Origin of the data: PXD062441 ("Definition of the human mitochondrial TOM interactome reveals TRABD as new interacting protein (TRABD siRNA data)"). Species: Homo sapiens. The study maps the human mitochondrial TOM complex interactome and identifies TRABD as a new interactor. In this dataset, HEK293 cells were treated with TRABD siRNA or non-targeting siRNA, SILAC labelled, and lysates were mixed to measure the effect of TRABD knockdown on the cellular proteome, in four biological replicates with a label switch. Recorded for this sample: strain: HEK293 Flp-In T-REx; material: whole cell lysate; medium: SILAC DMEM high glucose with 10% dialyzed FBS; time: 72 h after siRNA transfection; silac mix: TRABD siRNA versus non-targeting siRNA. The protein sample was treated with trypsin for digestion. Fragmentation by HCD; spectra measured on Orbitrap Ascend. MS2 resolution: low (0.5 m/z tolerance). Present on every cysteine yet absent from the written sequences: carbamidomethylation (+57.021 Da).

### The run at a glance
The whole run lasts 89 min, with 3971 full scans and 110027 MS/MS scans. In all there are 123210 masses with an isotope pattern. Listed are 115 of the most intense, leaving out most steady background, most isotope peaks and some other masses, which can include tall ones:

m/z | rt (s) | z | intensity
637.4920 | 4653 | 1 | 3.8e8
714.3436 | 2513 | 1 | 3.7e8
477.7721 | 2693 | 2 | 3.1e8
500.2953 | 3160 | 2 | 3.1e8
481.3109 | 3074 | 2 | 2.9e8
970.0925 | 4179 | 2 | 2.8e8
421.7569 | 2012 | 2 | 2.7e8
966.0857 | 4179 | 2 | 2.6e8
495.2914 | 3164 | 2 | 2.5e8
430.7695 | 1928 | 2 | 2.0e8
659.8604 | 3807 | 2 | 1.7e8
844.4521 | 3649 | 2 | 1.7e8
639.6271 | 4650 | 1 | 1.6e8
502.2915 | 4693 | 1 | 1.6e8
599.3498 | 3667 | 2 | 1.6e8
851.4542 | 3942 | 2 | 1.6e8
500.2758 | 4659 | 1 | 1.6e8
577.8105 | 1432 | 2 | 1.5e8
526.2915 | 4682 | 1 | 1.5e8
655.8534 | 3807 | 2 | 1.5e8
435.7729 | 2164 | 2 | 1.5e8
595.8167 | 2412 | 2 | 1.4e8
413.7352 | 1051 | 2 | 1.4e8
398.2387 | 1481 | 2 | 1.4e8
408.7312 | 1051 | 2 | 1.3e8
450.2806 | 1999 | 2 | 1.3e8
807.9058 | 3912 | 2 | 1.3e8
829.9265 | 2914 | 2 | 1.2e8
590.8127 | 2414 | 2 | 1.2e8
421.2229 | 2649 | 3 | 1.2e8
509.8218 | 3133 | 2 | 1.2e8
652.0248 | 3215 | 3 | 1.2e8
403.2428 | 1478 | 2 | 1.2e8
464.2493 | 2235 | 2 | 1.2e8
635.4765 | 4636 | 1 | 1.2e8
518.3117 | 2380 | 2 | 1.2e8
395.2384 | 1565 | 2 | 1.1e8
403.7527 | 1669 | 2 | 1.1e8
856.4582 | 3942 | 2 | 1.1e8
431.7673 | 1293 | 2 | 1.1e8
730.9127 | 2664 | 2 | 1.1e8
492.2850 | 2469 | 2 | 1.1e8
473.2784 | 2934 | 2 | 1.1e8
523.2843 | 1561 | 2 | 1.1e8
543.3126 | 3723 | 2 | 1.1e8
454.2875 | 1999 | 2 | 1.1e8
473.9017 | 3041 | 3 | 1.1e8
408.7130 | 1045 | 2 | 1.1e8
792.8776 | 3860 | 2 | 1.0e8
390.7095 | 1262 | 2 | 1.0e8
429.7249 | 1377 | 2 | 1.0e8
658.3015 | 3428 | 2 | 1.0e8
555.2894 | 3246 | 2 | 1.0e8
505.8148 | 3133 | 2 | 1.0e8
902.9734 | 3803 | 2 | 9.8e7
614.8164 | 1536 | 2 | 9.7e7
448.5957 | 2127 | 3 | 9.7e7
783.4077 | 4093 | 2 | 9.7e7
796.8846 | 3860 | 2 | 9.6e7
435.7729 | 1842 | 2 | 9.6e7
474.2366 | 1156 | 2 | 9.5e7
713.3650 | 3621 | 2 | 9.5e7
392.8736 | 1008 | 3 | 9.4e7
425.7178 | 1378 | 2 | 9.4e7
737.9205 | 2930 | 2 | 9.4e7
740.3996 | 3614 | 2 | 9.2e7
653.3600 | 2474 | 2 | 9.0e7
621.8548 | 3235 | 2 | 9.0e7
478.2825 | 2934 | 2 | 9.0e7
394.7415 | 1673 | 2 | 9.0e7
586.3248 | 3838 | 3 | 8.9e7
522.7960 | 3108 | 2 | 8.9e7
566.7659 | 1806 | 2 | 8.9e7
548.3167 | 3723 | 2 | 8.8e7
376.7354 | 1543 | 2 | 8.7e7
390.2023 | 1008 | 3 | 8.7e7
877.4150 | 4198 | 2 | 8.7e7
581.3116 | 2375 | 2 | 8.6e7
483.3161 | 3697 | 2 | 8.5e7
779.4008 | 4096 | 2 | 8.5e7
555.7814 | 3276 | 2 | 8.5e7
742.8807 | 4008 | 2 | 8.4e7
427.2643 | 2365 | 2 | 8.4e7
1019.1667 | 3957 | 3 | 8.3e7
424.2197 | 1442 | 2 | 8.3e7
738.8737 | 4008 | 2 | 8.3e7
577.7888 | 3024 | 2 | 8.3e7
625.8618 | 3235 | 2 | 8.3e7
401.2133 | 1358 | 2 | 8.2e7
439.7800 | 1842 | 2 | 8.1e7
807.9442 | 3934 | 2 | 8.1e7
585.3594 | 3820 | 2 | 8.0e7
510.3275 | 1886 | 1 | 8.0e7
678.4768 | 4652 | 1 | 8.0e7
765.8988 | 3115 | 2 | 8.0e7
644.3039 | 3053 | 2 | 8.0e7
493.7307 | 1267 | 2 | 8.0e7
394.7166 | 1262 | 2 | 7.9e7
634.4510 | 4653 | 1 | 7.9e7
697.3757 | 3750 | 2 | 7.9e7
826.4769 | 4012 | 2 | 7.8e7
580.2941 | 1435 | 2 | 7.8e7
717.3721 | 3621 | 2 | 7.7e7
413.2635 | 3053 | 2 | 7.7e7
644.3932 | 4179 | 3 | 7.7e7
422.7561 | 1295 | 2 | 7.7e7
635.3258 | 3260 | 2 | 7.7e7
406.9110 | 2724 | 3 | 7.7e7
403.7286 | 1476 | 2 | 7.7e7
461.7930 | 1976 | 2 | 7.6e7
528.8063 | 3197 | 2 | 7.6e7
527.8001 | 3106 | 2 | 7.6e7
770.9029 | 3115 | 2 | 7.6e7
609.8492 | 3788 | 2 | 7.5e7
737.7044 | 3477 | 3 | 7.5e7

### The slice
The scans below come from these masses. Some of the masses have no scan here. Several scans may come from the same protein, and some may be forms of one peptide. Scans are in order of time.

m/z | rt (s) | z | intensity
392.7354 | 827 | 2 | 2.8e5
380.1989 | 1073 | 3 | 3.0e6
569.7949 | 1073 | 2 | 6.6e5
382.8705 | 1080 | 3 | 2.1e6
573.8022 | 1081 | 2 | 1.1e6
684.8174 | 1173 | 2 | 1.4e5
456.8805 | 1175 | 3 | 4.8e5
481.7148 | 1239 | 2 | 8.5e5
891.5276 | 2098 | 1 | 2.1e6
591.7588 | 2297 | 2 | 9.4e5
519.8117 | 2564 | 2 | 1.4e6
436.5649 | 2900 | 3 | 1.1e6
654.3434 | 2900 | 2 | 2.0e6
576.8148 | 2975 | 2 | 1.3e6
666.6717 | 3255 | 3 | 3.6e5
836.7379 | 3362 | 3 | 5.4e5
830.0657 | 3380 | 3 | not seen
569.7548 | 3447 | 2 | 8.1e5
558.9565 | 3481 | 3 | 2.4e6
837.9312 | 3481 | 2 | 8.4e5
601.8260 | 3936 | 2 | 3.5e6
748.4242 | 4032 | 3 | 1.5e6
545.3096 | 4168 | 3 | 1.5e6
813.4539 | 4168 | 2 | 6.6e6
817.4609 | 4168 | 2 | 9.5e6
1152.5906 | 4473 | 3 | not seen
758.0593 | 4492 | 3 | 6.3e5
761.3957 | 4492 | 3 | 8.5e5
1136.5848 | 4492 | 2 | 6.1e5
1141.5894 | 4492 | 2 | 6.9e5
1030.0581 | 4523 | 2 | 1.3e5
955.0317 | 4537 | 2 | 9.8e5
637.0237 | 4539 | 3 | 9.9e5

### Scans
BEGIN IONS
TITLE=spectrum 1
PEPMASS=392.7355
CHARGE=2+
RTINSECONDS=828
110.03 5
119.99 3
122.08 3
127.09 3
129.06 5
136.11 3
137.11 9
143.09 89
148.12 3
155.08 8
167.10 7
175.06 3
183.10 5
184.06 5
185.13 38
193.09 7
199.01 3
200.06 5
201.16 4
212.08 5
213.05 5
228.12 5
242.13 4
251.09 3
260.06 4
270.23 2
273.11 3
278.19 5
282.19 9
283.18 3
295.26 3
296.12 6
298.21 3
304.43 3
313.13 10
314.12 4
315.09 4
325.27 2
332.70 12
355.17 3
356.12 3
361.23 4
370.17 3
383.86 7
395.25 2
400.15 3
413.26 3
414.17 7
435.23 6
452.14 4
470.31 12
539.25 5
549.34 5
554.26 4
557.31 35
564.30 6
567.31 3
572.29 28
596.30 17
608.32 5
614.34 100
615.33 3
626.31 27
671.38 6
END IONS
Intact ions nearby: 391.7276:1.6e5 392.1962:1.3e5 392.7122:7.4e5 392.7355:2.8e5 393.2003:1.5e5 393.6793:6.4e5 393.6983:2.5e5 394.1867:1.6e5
Candidate: LVSATTGK[Label:13C(6)15N(2)]
Chance of being right: 0.99
Protein: Angio-associated migratory cell protein (AAMP, Q13685)
Fragment annotation: y1-H2O = 137.11; y1 = 155.08; a2 = 185.13; y2 = 212.08; b2 = 213.05; b3-H2O = 282.19; y3-NH3 = 296.12; y3 = 313.13; y4 = 414.17; y6-H2O = 554.26; y6 = 572.29; y7 = 671.38

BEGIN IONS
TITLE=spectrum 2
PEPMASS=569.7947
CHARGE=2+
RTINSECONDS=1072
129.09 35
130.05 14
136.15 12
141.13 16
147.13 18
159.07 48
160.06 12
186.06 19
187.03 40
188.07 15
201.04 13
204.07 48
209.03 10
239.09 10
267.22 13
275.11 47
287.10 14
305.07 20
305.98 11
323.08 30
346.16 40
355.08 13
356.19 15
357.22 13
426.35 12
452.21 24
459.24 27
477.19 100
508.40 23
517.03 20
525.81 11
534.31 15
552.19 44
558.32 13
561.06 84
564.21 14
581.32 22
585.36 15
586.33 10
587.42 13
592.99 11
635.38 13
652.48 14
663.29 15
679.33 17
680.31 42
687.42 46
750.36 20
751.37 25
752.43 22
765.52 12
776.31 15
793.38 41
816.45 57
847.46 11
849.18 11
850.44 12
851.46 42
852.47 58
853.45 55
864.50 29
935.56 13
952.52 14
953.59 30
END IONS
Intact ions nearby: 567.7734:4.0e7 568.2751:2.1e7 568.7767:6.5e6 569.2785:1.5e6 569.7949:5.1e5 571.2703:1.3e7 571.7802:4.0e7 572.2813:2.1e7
Candidate: ANHEEVLAAGK
Chance of being right: 0.99
Protein: Purine nucleoside phosphorylase (PNP, P00491)
Fragment annotation: y1-H2O = 129.09; y1 = 147.13; b2 = 186.06; y2 = 204.07; y3 = 275.11; b3-H2O = 305.07; b3 = 323.08; y4 = 346.16; b4 = 452.21; y5 = 459.24; y9++ = 477.19; y10++ = 534.31; y6 = 558.32; p-H2O++ = 561.06; b5-NH3 = 564.21; b5 = 581.32; b6-NH3 = 663.29; b6 = 680.31; y7 = 687.42; b7-NH3 = 776.31; b7 = 793.38; y8 = 816.45; b8-NH3 = 847.46; b8 = 864.50; b9 = 935.56; y9 = 953.59

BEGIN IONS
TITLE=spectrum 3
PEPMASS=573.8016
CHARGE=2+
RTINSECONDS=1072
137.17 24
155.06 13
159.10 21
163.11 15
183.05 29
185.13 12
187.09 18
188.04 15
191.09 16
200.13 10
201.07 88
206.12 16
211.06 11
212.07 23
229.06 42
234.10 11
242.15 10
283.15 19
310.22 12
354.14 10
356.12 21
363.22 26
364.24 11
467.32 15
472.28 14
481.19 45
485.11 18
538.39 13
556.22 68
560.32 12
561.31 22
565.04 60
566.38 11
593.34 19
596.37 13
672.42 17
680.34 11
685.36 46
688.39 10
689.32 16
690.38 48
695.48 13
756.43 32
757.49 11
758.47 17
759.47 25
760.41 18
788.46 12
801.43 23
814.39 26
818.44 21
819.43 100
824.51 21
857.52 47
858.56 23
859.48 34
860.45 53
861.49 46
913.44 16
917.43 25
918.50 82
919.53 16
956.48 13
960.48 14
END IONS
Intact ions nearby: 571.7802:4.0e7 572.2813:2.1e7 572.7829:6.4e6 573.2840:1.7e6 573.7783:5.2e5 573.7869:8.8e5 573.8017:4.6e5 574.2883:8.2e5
Against scan 2, this peptide measures about 8.01 Da heavier. Shared peaks include scan 2's b6. Shifted by that mass: scan 2's y1 to 155.06, y2 to 212.07, y3 to 283.15, y4 to 354.14, y5 to 467.32.
Candidate: ANHEEVLAAGK[Label:13C(6)15N(2)]
Chance of being right: 0.99
Protein: Purine nucleoside phosphorylase (PNP, P00491)
Fragment annotation: y1-H2O = 137.17; y1 = 155.06; y2 = 212.07; y3 = 283.15; y4 = 354.14; y5 = 467.32; y9++ = 481.19; y10++ = 538.39; p-H2O++ = 565.04; y6 = 566.38; b6 = 680.34; y7 = 695.48; y8 = 824.51; b9-H2O = 917.43

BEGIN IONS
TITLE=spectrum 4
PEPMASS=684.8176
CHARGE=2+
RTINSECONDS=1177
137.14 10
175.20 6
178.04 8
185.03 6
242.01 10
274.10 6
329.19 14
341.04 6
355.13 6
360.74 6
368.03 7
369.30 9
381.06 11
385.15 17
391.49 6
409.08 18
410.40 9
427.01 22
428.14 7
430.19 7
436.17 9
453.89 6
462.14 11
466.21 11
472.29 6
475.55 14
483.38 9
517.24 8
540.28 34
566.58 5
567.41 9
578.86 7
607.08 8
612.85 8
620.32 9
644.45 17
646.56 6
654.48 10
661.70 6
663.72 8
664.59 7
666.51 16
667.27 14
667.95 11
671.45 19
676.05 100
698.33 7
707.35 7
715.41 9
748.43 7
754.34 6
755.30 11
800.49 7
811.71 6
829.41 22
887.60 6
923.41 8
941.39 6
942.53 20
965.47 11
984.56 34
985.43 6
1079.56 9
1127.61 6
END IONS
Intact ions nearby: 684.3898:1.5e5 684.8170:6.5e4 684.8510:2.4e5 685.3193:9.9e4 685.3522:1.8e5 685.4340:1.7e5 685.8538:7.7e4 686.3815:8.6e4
Candidate: ECHLNADTVSSK[Label:13C(6)15N(2)]
Chance of being right: 0.99
Protein: AP-2 complex subunit beta (AP2B1, P63010)
Fragment annotation: y1-H2O = 137.14; y3 = 329.19; b3-H2O = 409.08; b4 = 540.28; y11++ = 620.32; y6 = 644.45; p-H2O++ = 676.05; y7-NH3 = 698.33; b6-H2O = 707.35; y7 = 715.41; y8 = 829.41; b8-H2O = 923.41; b8 = 941.39; y9 = 942.53; y10 = 1079.56; b10 = 1127.61

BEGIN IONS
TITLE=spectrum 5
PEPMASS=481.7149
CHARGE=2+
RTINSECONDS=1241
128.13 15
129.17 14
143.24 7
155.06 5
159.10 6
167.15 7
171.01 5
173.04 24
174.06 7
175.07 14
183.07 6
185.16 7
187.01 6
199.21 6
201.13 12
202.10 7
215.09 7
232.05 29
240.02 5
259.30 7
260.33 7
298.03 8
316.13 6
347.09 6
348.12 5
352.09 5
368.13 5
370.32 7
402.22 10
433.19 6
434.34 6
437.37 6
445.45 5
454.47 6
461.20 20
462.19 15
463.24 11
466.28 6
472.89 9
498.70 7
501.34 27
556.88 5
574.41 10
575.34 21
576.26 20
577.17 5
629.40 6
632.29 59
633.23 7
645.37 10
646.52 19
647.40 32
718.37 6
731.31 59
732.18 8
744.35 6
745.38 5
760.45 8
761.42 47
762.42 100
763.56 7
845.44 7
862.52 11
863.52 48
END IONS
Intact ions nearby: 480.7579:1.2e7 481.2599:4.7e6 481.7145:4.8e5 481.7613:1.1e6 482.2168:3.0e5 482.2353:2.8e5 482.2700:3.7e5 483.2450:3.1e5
Candidate: ACVMMQGR[Label:13C(6)15N(4)]
Chance of being right: 0.99
Protein: Purine nucleoside phosphorylase (PNP, P00491)
Fragment annotation: y1-H2O = 167.15; y1 = 185.16; b2 = 232.05; y3 = 370.32; b4 = 462.19; p-H2O++ = 472.89; y4 = 501.34; y5 = 632.29; y5 isotope = 633.23; y6 = 731.31; y6 isotope = 732.18

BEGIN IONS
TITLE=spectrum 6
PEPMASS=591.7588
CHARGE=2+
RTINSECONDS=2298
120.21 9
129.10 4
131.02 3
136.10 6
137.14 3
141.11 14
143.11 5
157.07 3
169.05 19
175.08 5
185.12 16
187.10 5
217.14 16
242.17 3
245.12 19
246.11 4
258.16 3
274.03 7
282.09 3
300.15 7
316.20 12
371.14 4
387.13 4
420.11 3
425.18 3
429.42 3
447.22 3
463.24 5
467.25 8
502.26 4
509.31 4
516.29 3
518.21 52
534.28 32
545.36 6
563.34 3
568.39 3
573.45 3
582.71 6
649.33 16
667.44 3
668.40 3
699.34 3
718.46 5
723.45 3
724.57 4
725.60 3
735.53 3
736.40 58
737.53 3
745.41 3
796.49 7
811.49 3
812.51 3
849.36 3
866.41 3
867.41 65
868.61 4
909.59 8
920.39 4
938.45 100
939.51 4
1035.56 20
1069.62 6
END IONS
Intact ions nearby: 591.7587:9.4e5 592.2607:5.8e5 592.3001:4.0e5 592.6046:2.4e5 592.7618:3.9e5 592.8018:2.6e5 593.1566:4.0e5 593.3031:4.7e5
Candidate: FPAMSDAYDR[Label:13C(6)15N(4)]
Chance of being right: 0.99
Protein: Purine nucleoside phosphorylase (PNP, P00491)
Fragment annotation: immonium Y = 136.10; y1 = 185.12; a2 = 217.14; b2 = 245.12; y2-H2O = 282.09; y2 = 300.15; b3 = 316.20; b4 = 447.22; y3 = 463.24; y9++ = 518.21; y4 or b5 = 534.28; y5 or b6 = 649.33; y6 = 736.40; y6 isotope = 737.53; y7-H2O = 849.36; y7 = 867.41; y8-H2O = 920.39; y8 = 938.45; y8 isotope = 939.51; y9 = 1035.56

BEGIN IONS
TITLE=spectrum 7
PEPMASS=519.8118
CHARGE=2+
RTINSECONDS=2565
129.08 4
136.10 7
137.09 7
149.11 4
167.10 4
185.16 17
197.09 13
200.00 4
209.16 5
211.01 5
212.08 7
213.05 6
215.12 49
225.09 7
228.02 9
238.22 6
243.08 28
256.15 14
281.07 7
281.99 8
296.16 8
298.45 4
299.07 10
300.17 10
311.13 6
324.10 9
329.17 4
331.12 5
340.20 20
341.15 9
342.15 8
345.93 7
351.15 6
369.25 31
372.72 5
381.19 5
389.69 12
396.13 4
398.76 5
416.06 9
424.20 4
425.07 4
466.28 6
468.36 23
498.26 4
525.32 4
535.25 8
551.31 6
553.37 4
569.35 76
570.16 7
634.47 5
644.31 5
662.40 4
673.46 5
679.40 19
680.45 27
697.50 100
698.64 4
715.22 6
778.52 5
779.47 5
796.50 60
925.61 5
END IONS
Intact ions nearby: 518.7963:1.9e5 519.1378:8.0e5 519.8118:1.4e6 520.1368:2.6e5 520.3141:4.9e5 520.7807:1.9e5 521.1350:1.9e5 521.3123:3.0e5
Candidate: ELVQTVLAR[Label:13C(6)15N(4)]
Chance of being right: 0.99
Protein: AP-1 complex subunit sigma-2 (AP1S2, P56377)
Fragment annotation: y1-H2O = 167.10; y1 = 185.16; a2 = 215.12; b2-H2O = 225.09; y2-H2O = 238.22; b2 = 243.08; y2 = 256.15; b3-H2O = 324.10; y6-H2O++ = 340.20; y3 = 369.25; y7-H2O++ = 389.69; y7++ = 398.76; y4 = 468.36; y5-H2O = 551.31; b5-H2O = 553.37; y5 = 569.35; y5 isotope = 570.16; y6-H2O = 679.40; y6-NH3 = 680.45; y6 = 697.50; y6 isotope = 698.64; y7-H2O = 778.52; y7 = 796.50

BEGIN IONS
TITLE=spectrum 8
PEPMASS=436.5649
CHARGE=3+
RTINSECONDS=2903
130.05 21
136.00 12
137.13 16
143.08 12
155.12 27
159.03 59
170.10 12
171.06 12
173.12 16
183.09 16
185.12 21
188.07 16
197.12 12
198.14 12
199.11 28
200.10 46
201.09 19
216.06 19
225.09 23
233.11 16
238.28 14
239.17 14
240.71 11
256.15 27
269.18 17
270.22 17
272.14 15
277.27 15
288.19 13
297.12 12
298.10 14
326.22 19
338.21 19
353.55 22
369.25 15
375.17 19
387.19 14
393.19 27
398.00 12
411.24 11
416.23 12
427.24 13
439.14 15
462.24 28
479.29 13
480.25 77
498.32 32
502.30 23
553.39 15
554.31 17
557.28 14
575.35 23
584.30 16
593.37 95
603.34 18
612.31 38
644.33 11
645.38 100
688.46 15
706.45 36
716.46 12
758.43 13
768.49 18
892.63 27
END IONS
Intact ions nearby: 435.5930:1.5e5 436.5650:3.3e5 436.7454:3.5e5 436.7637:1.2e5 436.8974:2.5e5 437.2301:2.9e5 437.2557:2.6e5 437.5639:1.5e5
Candidate: NTAEWLLSHTK[Label:13C(6)15N(2)]
Chance of being right: 0.99
Protein: Purine nucleoside phosphorylase (PNP, P00491)
Fragment annotation: y1-H2O = 137.13; y1 = 155.12; immonium W = 159.03; a2 = 188.07; y3++ = 197.12; b2-NH3 = 199.11; b2 = 216.06; y2-NH3 = 239.17; y2 = 256.15; y5++ = 297.12; y3-H2O = 375.17; y3 = 393.19; b4 = 416.23; y4-H2O = 462.24; y4 = 480.25; y5 = 593.37; y6 = 706.45

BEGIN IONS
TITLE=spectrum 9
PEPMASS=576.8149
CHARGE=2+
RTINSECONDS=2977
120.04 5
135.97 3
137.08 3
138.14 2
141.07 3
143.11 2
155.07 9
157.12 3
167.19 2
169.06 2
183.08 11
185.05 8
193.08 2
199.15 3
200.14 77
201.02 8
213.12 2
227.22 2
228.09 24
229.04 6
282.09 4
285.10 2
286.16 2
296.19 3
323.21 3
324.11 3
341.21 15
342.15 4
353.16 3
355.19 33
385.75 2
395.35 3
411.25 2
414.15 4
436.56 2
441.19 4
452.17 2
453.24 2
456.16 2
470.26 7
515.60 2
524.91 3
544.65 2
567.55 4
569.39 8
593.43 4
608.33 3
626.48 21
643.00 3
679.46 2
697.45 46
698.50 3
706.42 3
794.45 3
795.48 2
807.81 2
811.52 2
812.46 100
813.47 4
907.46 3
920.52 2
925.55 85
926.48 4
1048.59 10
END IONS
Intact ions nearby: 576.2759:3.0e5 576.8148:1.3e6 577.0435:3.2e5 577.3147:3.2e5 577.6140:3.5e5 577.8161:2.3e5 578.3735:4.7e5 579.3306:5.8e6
Candidate: NLIDAGVDGLR[Label:13C(6)15N(4)]
Chance of being right: 0.99
Protein: Inosine-5'-monophosphate dehydrogenase 1 (IMPDH1, P20839)
Fragment annotation: y1-H2O = 167.19; y1 = 185.05; a2 = 200.14; b2 = 228.09; b3-H2O = 323.21; b3 = 341.21; y3 = 355.19; y4-H2O = 452.17; y4 = 470.26; y5 = 569.39; y6-H2O = 608.33; y6 = 626.48; y7-H2O = 679.46; y7 = 697.45; y7 isotope = 698.50; y8-H2O = 794.45; y8 = 812.46; y8 isotope = 813.47; y9-H2O = 907.46; y9 = 925.55; y9 isotope = 926.48

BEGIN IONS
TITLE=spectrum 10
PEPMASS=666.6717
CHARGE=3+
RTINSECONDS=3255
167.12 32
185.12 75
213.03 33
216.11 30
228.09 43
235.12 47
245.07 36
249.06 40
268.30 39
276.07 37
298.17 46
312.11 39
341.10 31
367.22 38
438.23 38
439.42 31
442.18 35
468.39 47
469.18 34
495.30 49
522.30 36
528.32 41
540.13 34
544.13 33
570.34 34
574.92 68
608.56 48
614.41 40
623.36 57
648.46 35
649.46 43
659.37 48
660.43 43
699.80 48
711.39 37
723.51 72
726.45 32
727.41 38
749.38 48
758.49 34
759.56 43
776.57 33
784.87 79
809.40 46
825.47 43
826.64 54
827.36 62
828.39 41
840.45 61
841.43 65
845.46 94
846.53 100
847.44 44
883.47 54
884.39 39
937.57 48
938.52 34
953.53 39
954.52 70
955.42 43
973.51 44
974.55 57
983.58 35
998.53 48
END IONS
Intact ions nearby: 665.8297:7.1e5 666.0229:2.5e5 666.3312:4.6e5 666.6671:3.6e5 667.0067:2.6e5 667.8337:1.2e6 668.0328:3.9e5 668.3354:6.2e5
Candidate: TNTLAVTGGEDDK[Label:13C(6)15N(2)]AFVWR[Label:13C(6)15N(4)]
Chance of being right: 0.65
Protein: Angio-associated migratory cell protein (AAMP, Q13685), if the peptide is right
Fragment annotation: y1 = 185.12; b2 = 216.11; y11++ = 649.46; y12++ = 699.80; y13++ = 749.38; b8 = 758.49; y14++ = 784.87; y15++ = 841.43

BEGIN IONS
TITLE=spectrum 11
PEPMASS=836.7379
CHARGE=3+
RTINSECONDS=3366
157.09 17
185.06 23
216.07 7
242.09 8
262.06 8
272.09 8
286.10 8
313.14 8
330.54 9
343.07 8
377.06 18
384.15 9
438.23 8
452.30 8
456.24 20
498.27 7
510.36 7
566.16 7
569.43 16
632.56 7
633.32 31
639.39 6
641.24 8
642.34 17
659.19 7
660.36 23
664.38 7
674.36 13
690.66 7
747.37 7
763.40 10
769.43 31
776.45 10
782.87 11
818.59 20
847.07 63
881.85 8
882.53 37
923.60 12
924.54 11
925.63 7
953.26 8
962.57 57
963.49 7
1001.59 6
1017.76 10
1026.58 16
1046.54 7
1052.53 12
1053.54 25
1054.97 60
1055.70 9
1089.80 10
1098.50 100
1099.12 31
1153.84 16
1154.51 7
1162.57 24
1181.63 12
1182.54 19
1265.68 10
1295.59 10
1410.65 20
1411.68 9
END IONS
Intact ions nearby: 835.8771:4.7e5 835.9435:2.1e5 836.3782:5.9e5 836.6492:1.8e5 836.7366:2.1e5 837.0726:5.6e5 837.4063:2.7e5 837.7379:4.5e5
Candidate: ALQSGQCAGAALDVFTEEPPR[Label:13C(6)15N(4)]DR[Label:13C(6)15N(4)]
Chance of being right: 0.99
Protein: D-3-phosphoglycerate dehydrogenase (PHGDH, O43175)
Fragment annotation: a2 or b3++ = 157.09; y1 or b2 = 185.06; b3 = 313.14; y8++ = 510.36; y10++ = 633.32; y5-H2O or y17+++ = 642.34; y5 = 660.36; y11++ = 690.66; y12++ = 747.37; y21-H2O+++ = 769.43; y13++ = 782.87; y14++ = 818.59; y15++ = 847.07; y16++ = 882.53; y17++ = 962.57; y8-H2O = 1001.59; y18++ = 1026.58; y19++ = 1054.97; y20++ = 1098.50; y21++ or b22++ = 1162.57; y10 = 1265.68

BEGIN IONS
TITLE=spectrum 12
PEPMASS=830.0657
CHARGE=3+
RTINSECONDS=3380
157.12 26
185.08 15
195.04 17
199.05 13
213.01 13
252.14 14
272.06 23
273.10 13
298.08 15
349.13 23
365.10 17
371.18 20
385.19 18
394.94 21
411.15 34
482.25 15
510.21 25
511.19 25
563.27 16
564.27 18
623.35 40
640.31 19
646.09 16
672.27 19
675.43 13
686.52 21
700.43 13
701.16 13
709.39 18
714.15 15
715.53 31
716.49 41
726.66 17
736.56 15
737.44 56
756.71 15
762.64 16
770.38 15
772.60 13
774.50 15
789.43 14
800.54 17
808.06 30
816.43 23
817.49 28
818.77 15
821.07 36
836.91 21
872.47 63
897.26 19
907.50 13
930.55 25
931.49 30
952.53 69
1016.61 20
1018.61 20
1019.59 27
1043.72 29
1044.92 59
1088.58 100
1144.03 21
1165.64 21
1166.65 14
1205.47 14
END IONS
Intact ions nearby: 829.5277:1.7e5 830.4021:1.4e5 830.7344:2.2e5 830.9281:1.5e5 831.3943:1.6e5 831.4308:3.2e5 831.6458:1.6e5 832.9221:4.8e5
Relative to scan 11, the neutral mass is about 20.02 Da lighter. Shifted by that mass, divided by the ion's charge: that scan's y5 to 640.31, y12++ to 737.44, y15++ to 836.91, y16++ to 872.47, y17++ to 952.53.
Candidate: ALQSGQCAGAALDVFTEEPPRDR
Chance of being right: 0.99
Protein: D-3-phosphoglycerate dehydrogenase (PHGDH, O43175)
Fragment annotation: b2 = 185.08; y2-H2O or y4++ = 272.06; y6++ = 385.19; y10++ or y5-NH3 = 623.35; y5 = 640.31; b15-H2O++ = 736.56; y12++ = 737.44; y14++ = 808.06; b8 = 816.43; y15++ = 836.91; y16++ = 872.47; y17++ = 952.53; y18++ = 1016.61; y19++ = 1044.92; y20++ = 1088.58

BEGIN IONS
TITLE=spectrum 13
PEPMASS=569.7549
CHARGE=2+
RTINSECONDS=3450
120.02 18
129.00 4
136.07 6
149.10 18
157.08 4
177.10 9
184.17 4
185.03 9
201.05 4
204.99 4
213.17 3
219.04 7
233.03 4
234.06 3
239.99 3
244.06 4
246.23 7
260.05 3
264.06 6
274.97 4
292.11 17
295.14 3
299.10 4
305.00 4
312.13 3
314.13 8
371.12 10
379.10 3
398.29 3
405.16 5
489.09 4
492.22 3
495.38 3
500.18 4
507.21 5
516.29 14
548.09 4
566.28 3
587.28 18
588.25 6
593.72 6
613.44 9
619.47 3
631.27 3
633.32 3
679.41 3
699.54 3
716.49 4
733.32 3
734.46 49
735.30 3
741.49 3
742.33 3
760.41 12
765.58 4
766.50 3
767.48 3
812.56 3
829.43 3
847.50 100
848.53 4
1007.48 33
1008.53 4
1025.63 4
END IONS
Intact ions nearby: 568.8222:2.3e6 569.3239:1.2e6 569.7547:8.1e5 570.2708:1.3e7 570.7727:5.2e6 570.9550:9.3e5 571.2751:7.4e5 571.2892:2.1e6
Candidate: MCSFLEWR[Label:13C(6)15N(4)]
Chance of being right: 0.99
Protein: AP-1 complex subunit sigma-2 (AP1S2, P56377) (or a close relative)
Fragment annotation: immonium F = 120.02; y1 = 185.03; a2 = 264.06; b2 = 292.11; y2 = 371.12; b3 = 379.10; y3 = 500.18; y4 = 613.44; y5 = 760.41; y6-H2O = 829.43; y6 = 847.50; y6 isotope = 848.53; y7 = 1007.48; y7 isotope = 1008.53

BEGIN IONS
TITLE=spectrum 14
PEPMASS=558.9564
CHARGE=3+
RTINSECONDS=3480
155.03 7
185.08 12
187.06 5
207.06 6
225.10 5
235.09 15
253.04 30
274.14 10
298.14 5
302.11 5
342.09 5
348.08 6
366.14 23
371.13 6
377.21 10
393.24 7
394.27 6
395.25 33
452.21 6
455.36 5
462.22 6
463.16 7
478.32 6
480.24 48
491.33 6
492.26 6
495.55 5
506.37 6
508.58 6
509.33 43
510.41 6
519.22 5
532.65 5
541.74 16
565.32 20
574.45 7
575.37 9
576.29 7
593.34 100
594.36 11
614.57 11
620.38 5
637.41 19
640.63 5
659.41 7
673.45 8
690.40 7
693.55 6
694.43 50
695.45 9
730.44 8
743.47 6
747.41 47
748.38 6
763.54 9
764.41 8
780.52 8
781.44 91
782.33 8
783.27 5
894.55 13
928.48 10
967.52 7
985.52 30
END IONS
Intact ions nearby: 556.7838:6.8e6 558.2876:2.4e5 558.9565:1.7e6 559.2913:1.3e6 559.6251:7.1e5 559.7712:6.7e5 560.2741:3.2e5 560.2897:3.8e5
Candidate: DHINLPGFSGQNPLR[Label:13C(6)15N(4)]
Chance of being right: 0.99
Protein: Purine nucleoside phosphorylase (PNP, P00491)
Fragment annotation: y1 = 185.08; a2 = 225.10; b2-H2O = 235.09; b2 = 253.04; y2 = 298.14; b3 = 366.14; y3-H2O = 377.21; y3 = 395.25; a4 = 452.21; b4-H2O = 462.22; b4 = 480.24; y4-NH3 = 492.26; y4 = 509.33; y4 isotope = 510.41; y10++ = 541.74; a5 = 565.32; b5 = 593.34; b5 isotope = 594.36; y5-NH3 = 620.38; y5 = 637.41; b6-NH3 = 673.45; b6 = 690.40; y6 = 694.43; y6 isotope = 695.45; b7 = 747.41; b7 isotope = 748.38; y14++ = 780.52; y7 = 781.44; y7 isotope = 782.33; b8 = 894.55; y8 = 928.48; y9-H2O = 967.52; y9 = 985.52

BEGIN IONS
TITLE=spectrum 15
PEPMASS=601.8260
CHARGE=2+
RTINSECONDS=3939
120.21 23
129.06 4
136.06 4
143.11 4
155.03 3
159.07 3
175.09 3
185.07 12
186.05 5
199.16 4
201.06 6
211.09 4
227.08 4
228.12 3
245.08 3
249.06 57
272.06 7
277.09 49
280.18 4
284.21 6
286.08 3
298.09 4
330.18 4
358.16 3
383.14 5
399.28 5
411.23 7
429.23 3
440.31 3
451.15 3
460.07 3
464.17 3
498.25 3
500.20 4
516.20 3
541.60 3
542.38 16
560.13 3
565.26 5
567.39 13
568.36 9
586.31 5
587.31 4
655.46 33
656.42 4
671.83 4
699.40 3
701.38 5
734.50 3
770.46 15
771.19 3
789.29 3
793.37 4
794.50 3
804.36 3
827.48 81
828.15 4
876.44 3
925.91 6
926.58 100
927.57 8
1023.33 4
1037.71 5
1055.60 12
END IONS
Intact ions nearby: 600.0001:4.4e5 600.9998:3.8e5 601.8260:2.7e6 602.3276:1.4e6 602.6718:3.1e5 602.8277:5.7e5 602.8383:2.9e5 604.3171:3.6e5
Candidate: FEVGDIMLIR[Label:13C(6)15N(4)]
Chance of being right: 0.99
Protein: Purine nucleoside phosphorylase (PNP, P00491)
Fragment annotation: y1 = 185.07; a2 = 249.06; b2 = 277.09; y2-H2O = 280.18; y2 = 298.09; b3-H2O = 358.16; y3 = 411.23; y4 = 542.38; y5 = 655.46; y5 isotope = 656.42; y6 = 770.46; y7 = 827.48; y8 = 926.58; y8 isotope = 927.57; y9 = 1055.60

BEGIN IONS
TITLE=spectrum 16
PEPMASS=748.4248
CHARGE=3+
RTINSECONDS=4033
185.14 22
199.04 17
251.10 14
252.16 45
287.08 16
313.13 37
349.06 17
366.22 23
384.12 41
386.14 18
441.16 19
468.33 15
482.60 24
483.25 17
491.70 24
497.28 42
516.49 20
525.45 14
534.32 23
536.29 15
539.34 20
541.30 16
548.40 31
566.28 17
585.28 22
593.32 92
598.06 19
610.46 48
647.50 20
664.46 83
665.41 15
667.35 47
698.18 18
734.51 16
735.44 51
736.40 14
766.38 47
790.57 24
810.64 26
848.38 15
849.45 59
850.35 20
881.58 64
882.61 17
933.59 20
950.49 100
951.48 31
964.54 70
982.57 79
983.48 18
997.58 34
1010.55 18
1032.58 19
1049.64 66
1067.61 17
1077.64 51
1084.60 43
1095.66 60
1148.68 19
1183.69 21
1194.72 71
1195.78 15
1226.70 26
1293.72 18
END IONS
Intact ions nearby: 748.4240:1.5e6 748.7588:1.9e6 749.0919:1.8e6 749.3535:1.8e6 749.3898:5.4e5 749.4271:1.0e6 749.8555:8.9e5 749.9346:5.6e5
Candidate: VFHLLGVDTLVVTNAAGGLNPK[Label:13C(6)15N(2)]
Chance of being right: 0.99
Protein: Purine nucleoside phosphorylase (PNP, P00491)
Fragment annotation: y2 = 252.16; y3 = 366.22; b3 = 384.12; b8++ = 441.16; b9++ = 491.70; b4 = 497.28; y11-H2O++ = 516.49; y11++ = 525.45; y5 = 536.29; b10++ = 548.40; y6 = 593.32; b11++ = 598.06; b5 = 610.46; b12++ = 647.50; y7 = 664.46; y7 isotope = 665.41; b6 = 667.35; b13++ = 698.18; y8 = 735.44; y8 isotope = 736.40; b7 = 766.38; b15++ = 790.57; y9 = 849.45; y9 isotope = 850.35; b8 = 881.58; b8 isotope = 882.61; y10-NH3 = 933.59; y10 = 950.49; y10 isotope = 951.48; b9-H2O = 964.54; b9 = 982.57; b9 isotope = 983.48; y11-NH3 = 1032.58; y11 = 1049.64; a10 = 1067.61; b10-H2O = 1077.64; b10 = 1095.66; y12 = 1148.68; b11 = 1194.72; b11 isotope = 1195.78; b12 = 1293.72

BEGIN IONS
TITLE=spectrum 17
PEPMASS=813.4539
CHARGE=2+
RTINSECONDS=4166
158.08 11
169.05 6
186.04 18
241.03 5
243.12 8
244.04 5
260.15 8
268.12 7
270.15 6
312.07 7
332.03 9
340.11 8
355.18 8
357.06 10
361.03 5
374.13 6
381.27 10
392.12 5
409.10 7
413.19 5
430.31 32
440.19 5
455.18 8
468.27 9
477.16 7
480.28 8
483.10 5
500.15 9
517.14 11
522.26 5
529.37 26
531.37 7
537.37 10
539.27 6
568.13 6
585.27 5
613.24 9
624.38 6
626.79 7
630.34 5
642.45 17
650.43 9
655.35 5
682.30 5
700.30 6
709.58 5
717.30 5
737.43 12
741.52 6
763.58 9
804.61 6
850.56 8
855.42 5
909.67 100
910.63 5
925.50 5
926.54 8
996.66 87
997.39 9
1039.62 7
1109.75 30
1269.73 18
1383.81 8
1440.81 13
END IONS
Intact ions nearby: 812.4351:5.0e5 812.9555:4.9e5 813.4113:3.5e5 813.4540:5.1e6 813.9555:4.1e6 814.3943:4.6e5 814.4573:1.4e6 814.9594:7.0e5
Candidate: NAGNCLSPAVIVGLLK
Chance of being right: 0.99
Protein: D-3-phosphoglycerate dehydrogenase (PHGDH, O43175)
Fragment annotation: a2 = 158.08; b2-NH3 = 169.05; b2 = 186.04; b3 = 243.12; y2 = 260.15; b4-NH3 = 340.11; y3-H2O = 355.18; b4 = 357.06; y4-NH3 = 413.19; y4 = 430.31; y9++ = 455.18; b5-NH3 = 500.15; b5 = 517.14; y5 = 529.37; b6-NH3 = 613.24; y6-H2O = 624.38; b6 = 630.34; y6 = 642.45; b7-NH3 = 700.30; b7 = 717.30; y7 = 741.52; p-H2O++ = 804.61; y9 = 909.67; y9 isotope = 910.63; y10 = 996.66; y11 = 1109.75; y12 = 1269.73; y13 = 1383.81; y14 = 1440.81

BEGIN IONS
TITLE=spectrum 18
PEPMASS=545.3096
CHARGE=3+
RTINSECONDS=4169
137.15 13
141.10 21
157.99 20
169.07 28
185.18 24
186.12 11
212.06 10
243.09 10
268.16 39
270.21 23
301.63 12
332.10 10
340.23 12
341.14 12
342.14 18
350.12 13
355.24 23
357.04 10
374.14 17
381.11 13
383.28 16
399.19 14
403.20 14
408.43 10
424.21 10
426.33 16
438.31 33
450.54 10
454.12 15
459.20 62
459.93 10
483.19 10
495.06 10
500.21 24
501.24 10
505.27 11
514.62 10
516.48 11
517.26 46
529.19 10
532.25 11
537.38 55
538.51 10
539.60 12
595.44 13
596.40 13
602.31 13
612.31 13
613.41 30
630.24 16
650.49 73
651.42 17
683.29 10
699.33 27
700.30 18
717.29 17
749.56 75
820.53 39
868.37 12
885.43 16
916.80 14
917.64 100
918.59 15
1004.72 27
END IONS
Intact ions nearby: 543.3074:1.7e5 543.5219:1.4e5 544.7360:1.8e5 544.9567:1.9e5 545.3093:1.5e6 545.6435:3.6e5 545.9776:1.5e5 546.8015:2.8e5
Compared with scan 17, the neutral mass is about 8.01 Da heavier. The peaks in common include that scan's b3, b5, b6 and b7. Shifted by that mass: that scan's y2 to 268.16, y4 to 438.31, y5 to 537.38, y6 to 650.49, y7 to 749.56.
Candidate: NAGNCLSPAVIVGLLK[Label:13C(6)15N(2)]
Chance of being right: 0.99
Protein: D-3-phosphoglycerate dehydrogenase (PHGDH, O43175)
Fragment annotation: y1-H2O = 137.15; b2-NH3 = 169.07; b3 = 243.09; y2 = 268.16; y4 = 438.31; y9++ = 459.20; b5-NH3 = 500.21; b5-NH3 isotope = 501.24; b5 = 517.26; y5 = 537.38; y5 isotope = 538.51; p-H2O+++ = 539.60; a6 = 602.31; b6-H2O = 612.31; b6 = 630.24; y6 = 650.49; y6 isotope = 651.42; b7-H2O = 699.33; b7 = 717.29; y7 = 749.56; y8 = 820.53; b9 = 885.43; y9 = 917.64; y9 isotope = 918.59; y10 = 1004.72

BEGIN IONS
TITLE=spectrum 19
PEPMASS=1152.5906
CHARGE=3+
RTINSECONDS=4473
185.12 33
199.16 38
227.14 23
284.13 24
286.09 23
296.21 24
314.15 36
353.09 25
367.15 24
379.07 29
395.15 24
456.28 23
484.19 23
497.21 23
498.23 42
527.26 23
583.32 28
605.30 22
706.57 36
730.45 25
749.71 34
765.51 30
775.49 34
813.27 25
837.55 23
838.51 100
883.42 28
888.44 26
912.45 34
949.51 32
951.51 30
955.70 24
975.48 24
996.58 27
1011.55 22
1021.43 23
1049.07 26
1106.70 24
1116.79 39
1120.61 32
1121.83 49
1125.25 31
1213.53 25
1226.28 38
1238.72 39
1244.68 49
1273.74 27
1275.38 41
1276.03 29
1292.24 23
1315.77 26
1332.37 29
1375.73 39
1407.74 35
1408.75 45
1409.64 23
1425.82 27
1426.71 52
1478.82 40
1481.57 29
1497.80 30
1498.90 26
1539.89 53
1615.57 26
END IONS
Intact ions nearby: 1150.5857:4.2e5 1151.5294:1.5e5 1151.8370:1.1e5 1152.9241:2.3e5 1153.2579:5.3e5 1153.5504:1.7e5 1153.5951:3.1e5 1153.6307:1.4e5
Candidate: LLSYQTSLVSDGETWHVMGISSLLPSLEAWK[Label:13C(6)15N(2)]
Chance of being right: 0.90
Protein: D-3-phosphoglycerate dehydrogenase (PHGDH, O43175)
Fragment annotation: a2 = 199.16; b2 = 227.14; b3-H2O = 296.21; b3 = 314.15; y3-NH3 = 395.15; b5 = 605.30; b6 = 706.57; a7 = 765.51; b7-H2O = 775.49; y7 = 838.51; y16++ or b8-H2O = 888.44; y8 = 951.51; y20++ = 1125.25; y22++ = 1226.28; y11 = 1238.72; y23++ = 1275.38; y24++ = 1332.37; y25++ = 1375.73; y13 = 1408.75; y13 isotope = 1409.64; y26++ = 1426.71; y14 = 1539.89; y29++ = 1615.57

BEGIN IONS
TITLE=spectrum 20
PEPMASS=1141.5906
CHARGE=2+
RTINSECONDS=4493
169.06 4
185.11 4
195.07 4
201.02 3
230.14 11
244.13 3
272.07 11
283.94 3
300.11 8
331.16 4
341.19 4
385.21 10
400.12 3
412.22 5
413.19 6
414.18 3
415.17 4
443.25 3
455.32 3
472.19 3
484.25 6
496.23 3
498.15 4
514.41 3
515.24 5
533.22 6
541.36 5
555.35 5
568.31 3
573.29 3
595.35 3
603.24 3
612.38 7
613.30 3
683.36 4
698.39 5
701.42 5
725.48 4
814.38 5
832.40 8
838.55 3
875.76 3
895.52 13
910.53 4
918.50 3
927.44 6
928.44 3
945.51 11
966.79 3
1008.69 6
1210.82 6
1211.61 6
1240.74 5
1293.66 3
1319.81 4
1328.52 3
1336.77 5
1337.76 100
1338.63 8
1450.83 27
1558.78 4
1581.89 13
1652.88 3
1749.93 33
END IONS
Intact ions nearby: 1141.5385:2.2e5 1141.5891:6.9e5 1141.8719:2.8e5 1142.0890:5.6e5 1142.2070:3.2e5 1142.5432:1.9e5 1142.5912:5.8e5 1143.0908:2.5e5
Candidate: TQTSDPAMLPTMIGLLAEAGVR[Label:13C(6)15N(4)]
Chance of being right: 0.99
Protein: D-3-phosphoglycerate dehydrogenase (PHGDH, O43175)
Fragment annotation: y1 = 185.11; b2 = 230.14; b3 = 331.16; y3 = 341.19; b4-H2O = 400.12; y4 = 412.22; b5-H2O = 515.24; b5 = 533.22; y5 = 541.36; y6-NH3 = 595.35; y6 = 612.38; b7-H2O = 683.36; b7 = 701.42; y7 = 725.48; b8-H2O = 814.38; b8 = 832.40; y8 = 838.55; y9 = 895.52; b9-H2O = 927.44; b9 = 945.51; y10 = 1008.69; y12 = 1240.74; y13-H2O = 1319.81; y13 = 1337.76; y13 isotope = 1338.63; y14 = 1450.83; y15 = 1581.89; y17 = 1749.93

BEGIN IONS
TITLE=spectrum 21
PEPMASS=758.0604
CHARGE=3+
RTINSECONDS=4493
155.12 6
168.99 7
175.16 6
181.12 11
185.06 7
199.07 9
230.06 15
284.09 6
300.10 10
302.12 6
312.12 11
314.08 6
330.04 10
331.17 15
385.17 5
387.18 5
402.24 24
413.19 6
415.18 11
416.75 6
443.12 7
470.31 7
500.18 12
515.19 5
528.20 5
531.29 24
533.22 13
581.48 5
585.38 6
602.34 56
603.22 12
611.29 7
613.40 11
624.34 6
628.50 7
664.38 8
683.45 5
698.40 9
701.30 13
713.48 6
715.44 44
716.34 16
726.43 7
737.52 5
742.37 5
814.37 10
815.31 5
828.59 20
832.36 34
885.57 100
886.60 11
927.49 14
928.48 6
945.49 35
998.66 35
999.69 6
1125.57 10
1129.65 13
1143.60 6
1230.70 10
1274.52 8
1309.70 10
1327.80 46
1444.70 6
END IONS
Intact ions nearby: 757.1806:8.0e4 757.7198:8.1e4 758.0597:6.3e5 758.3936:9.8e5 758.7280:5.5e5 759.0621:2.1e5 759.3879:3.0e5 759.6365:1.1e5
Relative to scan 20, the neutral mass is about 10.01 Da lighter. Recurring here: scan 20's b2, b5, b7, b8 and b9. Shifted by that mass: that scan's y1 to 175.16, y4 to 402.24, y5 to 531.29, y6 to 602.34, y7 to 715.44.
Candidate: TQTSDPAMLPTMIGLLAEAGVR
Chance of being right: 0.99
Protein: D-3-phosphoglycerate dehydrogenase (PHGDH, O43175)
Fragment annotation: y1 = 175.16; b2 = 230.06; b3 or y3 = 331.17; y4-NH3 = 385.17; y4 = 402.24; b5-H2O = 515.19; y5 = 531.29; b5 = 533.22; y6-NH3 = 585.38; y6 = 602.34; y6 isotope = 603.22; y13++ = 664.38; y7-NH3 = 698.40; b7 = 701.30; y7 = 715.44; y7 isotope = 716.34; b8-H2O = 814.37; y8 = 828.59; b8 = 832.36; y9 = 885.57; y9 isotope = 886.60; b9 = 945.49; y10 = 998.66; y10 isotope = 999.69; b11-H2O = 1125.57; y11 = 1129.65; b11 = 1143.60; y12 = 1230.70; b12 = 1274.52; y13-H2O = 1309.70; y13 = 1327.80; b14 = 1444.70

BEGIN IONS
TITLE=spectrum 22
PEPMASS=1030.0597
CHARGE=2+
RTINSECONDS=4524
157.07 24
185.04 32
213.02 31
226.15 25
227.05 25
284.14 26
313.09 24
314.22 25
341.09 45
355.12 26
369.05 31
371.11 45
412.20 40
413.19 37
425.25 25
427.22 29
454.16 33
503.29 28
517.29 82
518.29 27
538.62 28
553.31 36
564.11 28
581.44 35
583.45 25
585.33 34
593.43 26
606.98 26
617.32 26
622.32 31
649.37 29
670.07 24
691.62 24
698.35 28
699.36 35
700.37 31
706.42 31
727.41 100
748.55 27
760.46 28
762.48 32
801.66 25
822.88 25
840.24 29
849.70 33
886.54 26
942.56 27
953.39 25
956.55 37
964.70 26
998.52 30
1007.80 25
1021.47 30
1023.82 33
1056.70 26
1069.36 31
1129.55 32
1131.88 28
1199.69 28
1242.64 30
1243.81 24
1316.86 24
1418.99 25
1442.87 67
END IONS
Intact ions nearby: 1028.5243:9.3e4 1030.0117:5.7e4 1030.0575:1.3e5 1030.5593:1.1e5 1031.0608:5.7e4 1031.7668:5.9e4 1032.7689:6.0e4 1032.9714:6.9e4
Candidate: LEQFVSILMASIPLPDKAS
Chance of being right: 0.99
Protein: Purine nucleoside phosphorylase (PNP, P00491)
Fragment annotation: b3 = 371.11; y5 = 517.29; b4 = 518.29; b5 = 617.32; y12++ = 622.32; y7 = 727.41; y18-H2O++ = 964.70; y10 = 998.52; y11 = 1129.55; y12 = 1242.64; y12 isotope = 1243.81; y14 = 1442.87

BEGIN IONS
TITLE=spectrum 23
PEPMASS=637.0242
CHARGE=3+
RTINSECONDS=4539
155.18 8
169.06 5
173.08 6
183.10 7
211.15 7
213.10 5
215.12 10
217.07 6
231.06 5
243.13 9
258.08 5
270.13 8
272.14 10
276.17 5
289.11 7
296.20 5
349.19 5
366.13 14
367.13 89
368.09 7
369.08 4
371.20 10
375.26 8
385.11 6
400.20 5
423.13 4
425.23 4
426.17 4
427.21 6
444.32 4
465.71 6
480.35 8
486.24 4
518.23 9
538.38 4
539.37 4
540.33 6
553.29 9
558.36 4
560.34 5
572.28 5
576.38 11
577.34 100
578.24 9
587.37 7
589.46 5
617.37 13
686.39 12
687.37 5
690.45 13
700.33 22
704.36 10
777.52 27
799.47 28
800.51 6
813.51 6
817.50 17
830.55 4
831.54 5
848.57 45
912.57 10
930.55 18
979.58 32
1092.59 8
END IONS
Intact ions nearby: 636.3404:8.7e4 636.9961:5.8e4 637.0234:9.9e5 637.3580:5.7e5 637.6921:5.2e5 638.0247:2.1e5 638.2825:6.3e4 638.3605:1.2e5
Compared with scan 22, this peptide measures about 150.05 Da lighter. The peaks in common include that scan's b3, b4 and b5. Shifted by that mass: scan 22's y5 to 367.13 (y3 here), y7 to 577.34 (y5 here), y10 to 848.57 (y8 here), y11 to 979.58 (y9 here), y12 to 1092.59 (y10 here).
Candidate: LEQFVSILMASIPLPDK[Label:13C(6)15N(2)]
Chance of being right: 0.99
Protein: Purine nucleoside phosphorylase (PNP, P00491)
Fragment annotation: y1 = 155.18; a2 = 215.12; b2 = 243.13; y2 = 270.13; y3-H2O = 349.19; y3 = 367.13; y3 isotope = 368.09; b3 = 371.20; y4 = 480.35; b4 = 518.23; y5-NH3 = 560.34; y5 = 577.34; y5 isotope = 578.24; b5 = 617.37; b6-H2O = 686.39; y6 = 690.45; b6 = 704.36; y7 = 777.52; b7-H2O = 799.47; b7 = 817.50; y8-H2O = 830.55; y8 = 848.57; b8-H2O = 912.57; b8 = 930.55; y9 = 979.58; y10 = 1092.59

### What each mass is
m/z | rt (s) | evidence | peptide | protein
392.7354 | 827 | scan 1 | LVSATTGK[Label:13C(6)15N(2)] | AAMP
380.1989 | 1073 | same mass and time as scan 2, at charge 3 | ANHEEVLAAGK | PNP
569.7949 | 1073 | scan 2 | ANHEEVLAAGK | PNP
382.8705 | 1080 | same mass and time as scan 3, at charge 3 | ANHEEVLAAGK[Label:13C(6)15N(2)] | PNP
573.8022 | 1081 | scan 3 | ANHEEVLAAGK[Label:13C(6)15N(2)] | PNP
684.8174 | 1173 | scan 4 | ECHLNADTVSSK[Label:13C(6)15N(2)] | AP2B1
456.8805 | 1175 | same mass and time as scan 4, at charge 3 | ECHLNADTVSSK[Label:13C(6)15N(2)] | AP2B1
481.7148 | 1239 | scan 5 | ACVMMQGR[Label:13C(6)15N(4)] | PNP
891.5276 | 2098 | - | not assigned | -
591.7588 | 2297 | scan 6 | FPAMSDAYDR[Label:13C(6)15N(4)] | PNP
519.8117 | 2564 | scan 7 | ELVQTVLAR[Label:13C(6)15N(4)] | AP1S2
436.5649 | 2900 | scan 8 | NTAEWLLSHTK[Label:13C(6)15N(2)] | PNP
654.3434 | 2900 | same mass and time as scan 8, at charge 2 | NTAEWLLSHTK[Label:13C(6)15N(2)] | PNP
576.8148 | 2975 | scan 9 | NLIDAGVDGLR[Label:13C(6)15N(4)] | IMPDH1
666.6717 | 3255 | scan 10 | TNTLAVTGGEDDK[Label:13C(6)15N(2)]AFVWR[Label:13C(6)15N(4)] (uncertain) | AAMP, if the peptide is right
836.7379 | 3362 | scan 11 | ALQSGQCAGAALDVFTEEPPR[Label:13C(6)15N(4)]DR[Label:13C(6)15N(4)] | PHGDH
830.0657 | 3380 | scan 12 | ALQSGQCAGAALDVFTEEPPRDR | PHGDH
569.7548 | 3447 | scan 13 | MCSFLEWR[Label:13C(6)15N(4)] | AP1S2 (or a close relative)
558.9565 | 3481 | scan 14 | DHINLPGFSGQNPLR[Label:13C(6)15N(4)] | PNP
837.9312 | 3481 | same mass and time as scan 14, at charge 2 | DHINLPGFSGQNPLR[Label:13C(6)15N(4)] | PNP
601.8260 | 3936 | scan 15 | FEVGDIMLIR[Label:13C(6)15N(4)] | PNP
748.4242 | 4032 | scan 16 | VFHLLGVDTLVVTNAAGGLNPK[Label:13C(6)15N(2)] | PNP
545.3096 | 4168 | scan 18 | NAGNCLSPAVIVGLLK[Label:13C(6)15N(2)] | PHGDH
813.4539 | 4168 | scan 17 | NAGNCLSPAVIVGLLK | PHGDH
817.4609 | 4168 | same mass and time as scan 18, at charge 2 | NAGNCLSPAVIVGLLK[Label:13C(6)15N(2)] | PHGDH
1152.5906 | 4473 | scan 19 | LLSYQTSLVSDGETWHVMGISSLLPSLEAWK[Label:13C(6)15N(2)] | PHGDH
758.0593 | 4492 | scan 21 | TQTSDPAMLPTMIGLLAEAGVR | PHGDH
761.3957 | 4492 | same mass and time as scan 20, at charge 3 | TQTSDPAMLPTMIGLLAEAGVR[Label:13C(6)15N(4)] | PHGDH
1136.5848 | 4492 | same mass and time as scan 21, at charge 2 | TQTSDPAMLPTMIGLLAEAGVR | PHGDH
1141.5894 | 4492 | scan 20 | TQTSDPAMLPTMIGLLAEAGVR[Label:13C(6)15N(4)] | PHGDH
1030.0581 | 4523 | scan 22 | LEQFVSILMASIPLPDKAS | PNP
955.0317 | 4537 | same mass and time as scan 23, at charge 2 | LEQFVSILMASIPLPDK[Label:13C(6)15N(2)] | PNP
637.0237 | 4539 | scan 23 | LEQFVSILMASIPLPDK[Label:13C(6)15N(2)] | PNP

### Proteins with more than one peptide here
- Scans 2, 3, 5, 6, 8, 14, 15, 16, 22 and 23: 9 peptides of Purine nucleoside phosphorylase (PNP, P00491). These scans cover residues 12-22, 77-84, 102-148, 159-168, 255-265 and 271-289 of its 289 residues.
- Scans 7 and 13: 2 peptides of AP-1 complex subunit sigma-2 (AP1S2, P56377). These scans cover residues 33-41 and 45-52 of its 157 residues. 1 of the peptides could also come from a close relative.
- Scans 11, 12, 17, 18, 19, 20 and 21: 4 peptides of D-3-phosphoglycerate dehydrogenase (PHGDH, O43175). These scans cover residues 248-270, 365-380 and 470-522 of its 533 residues.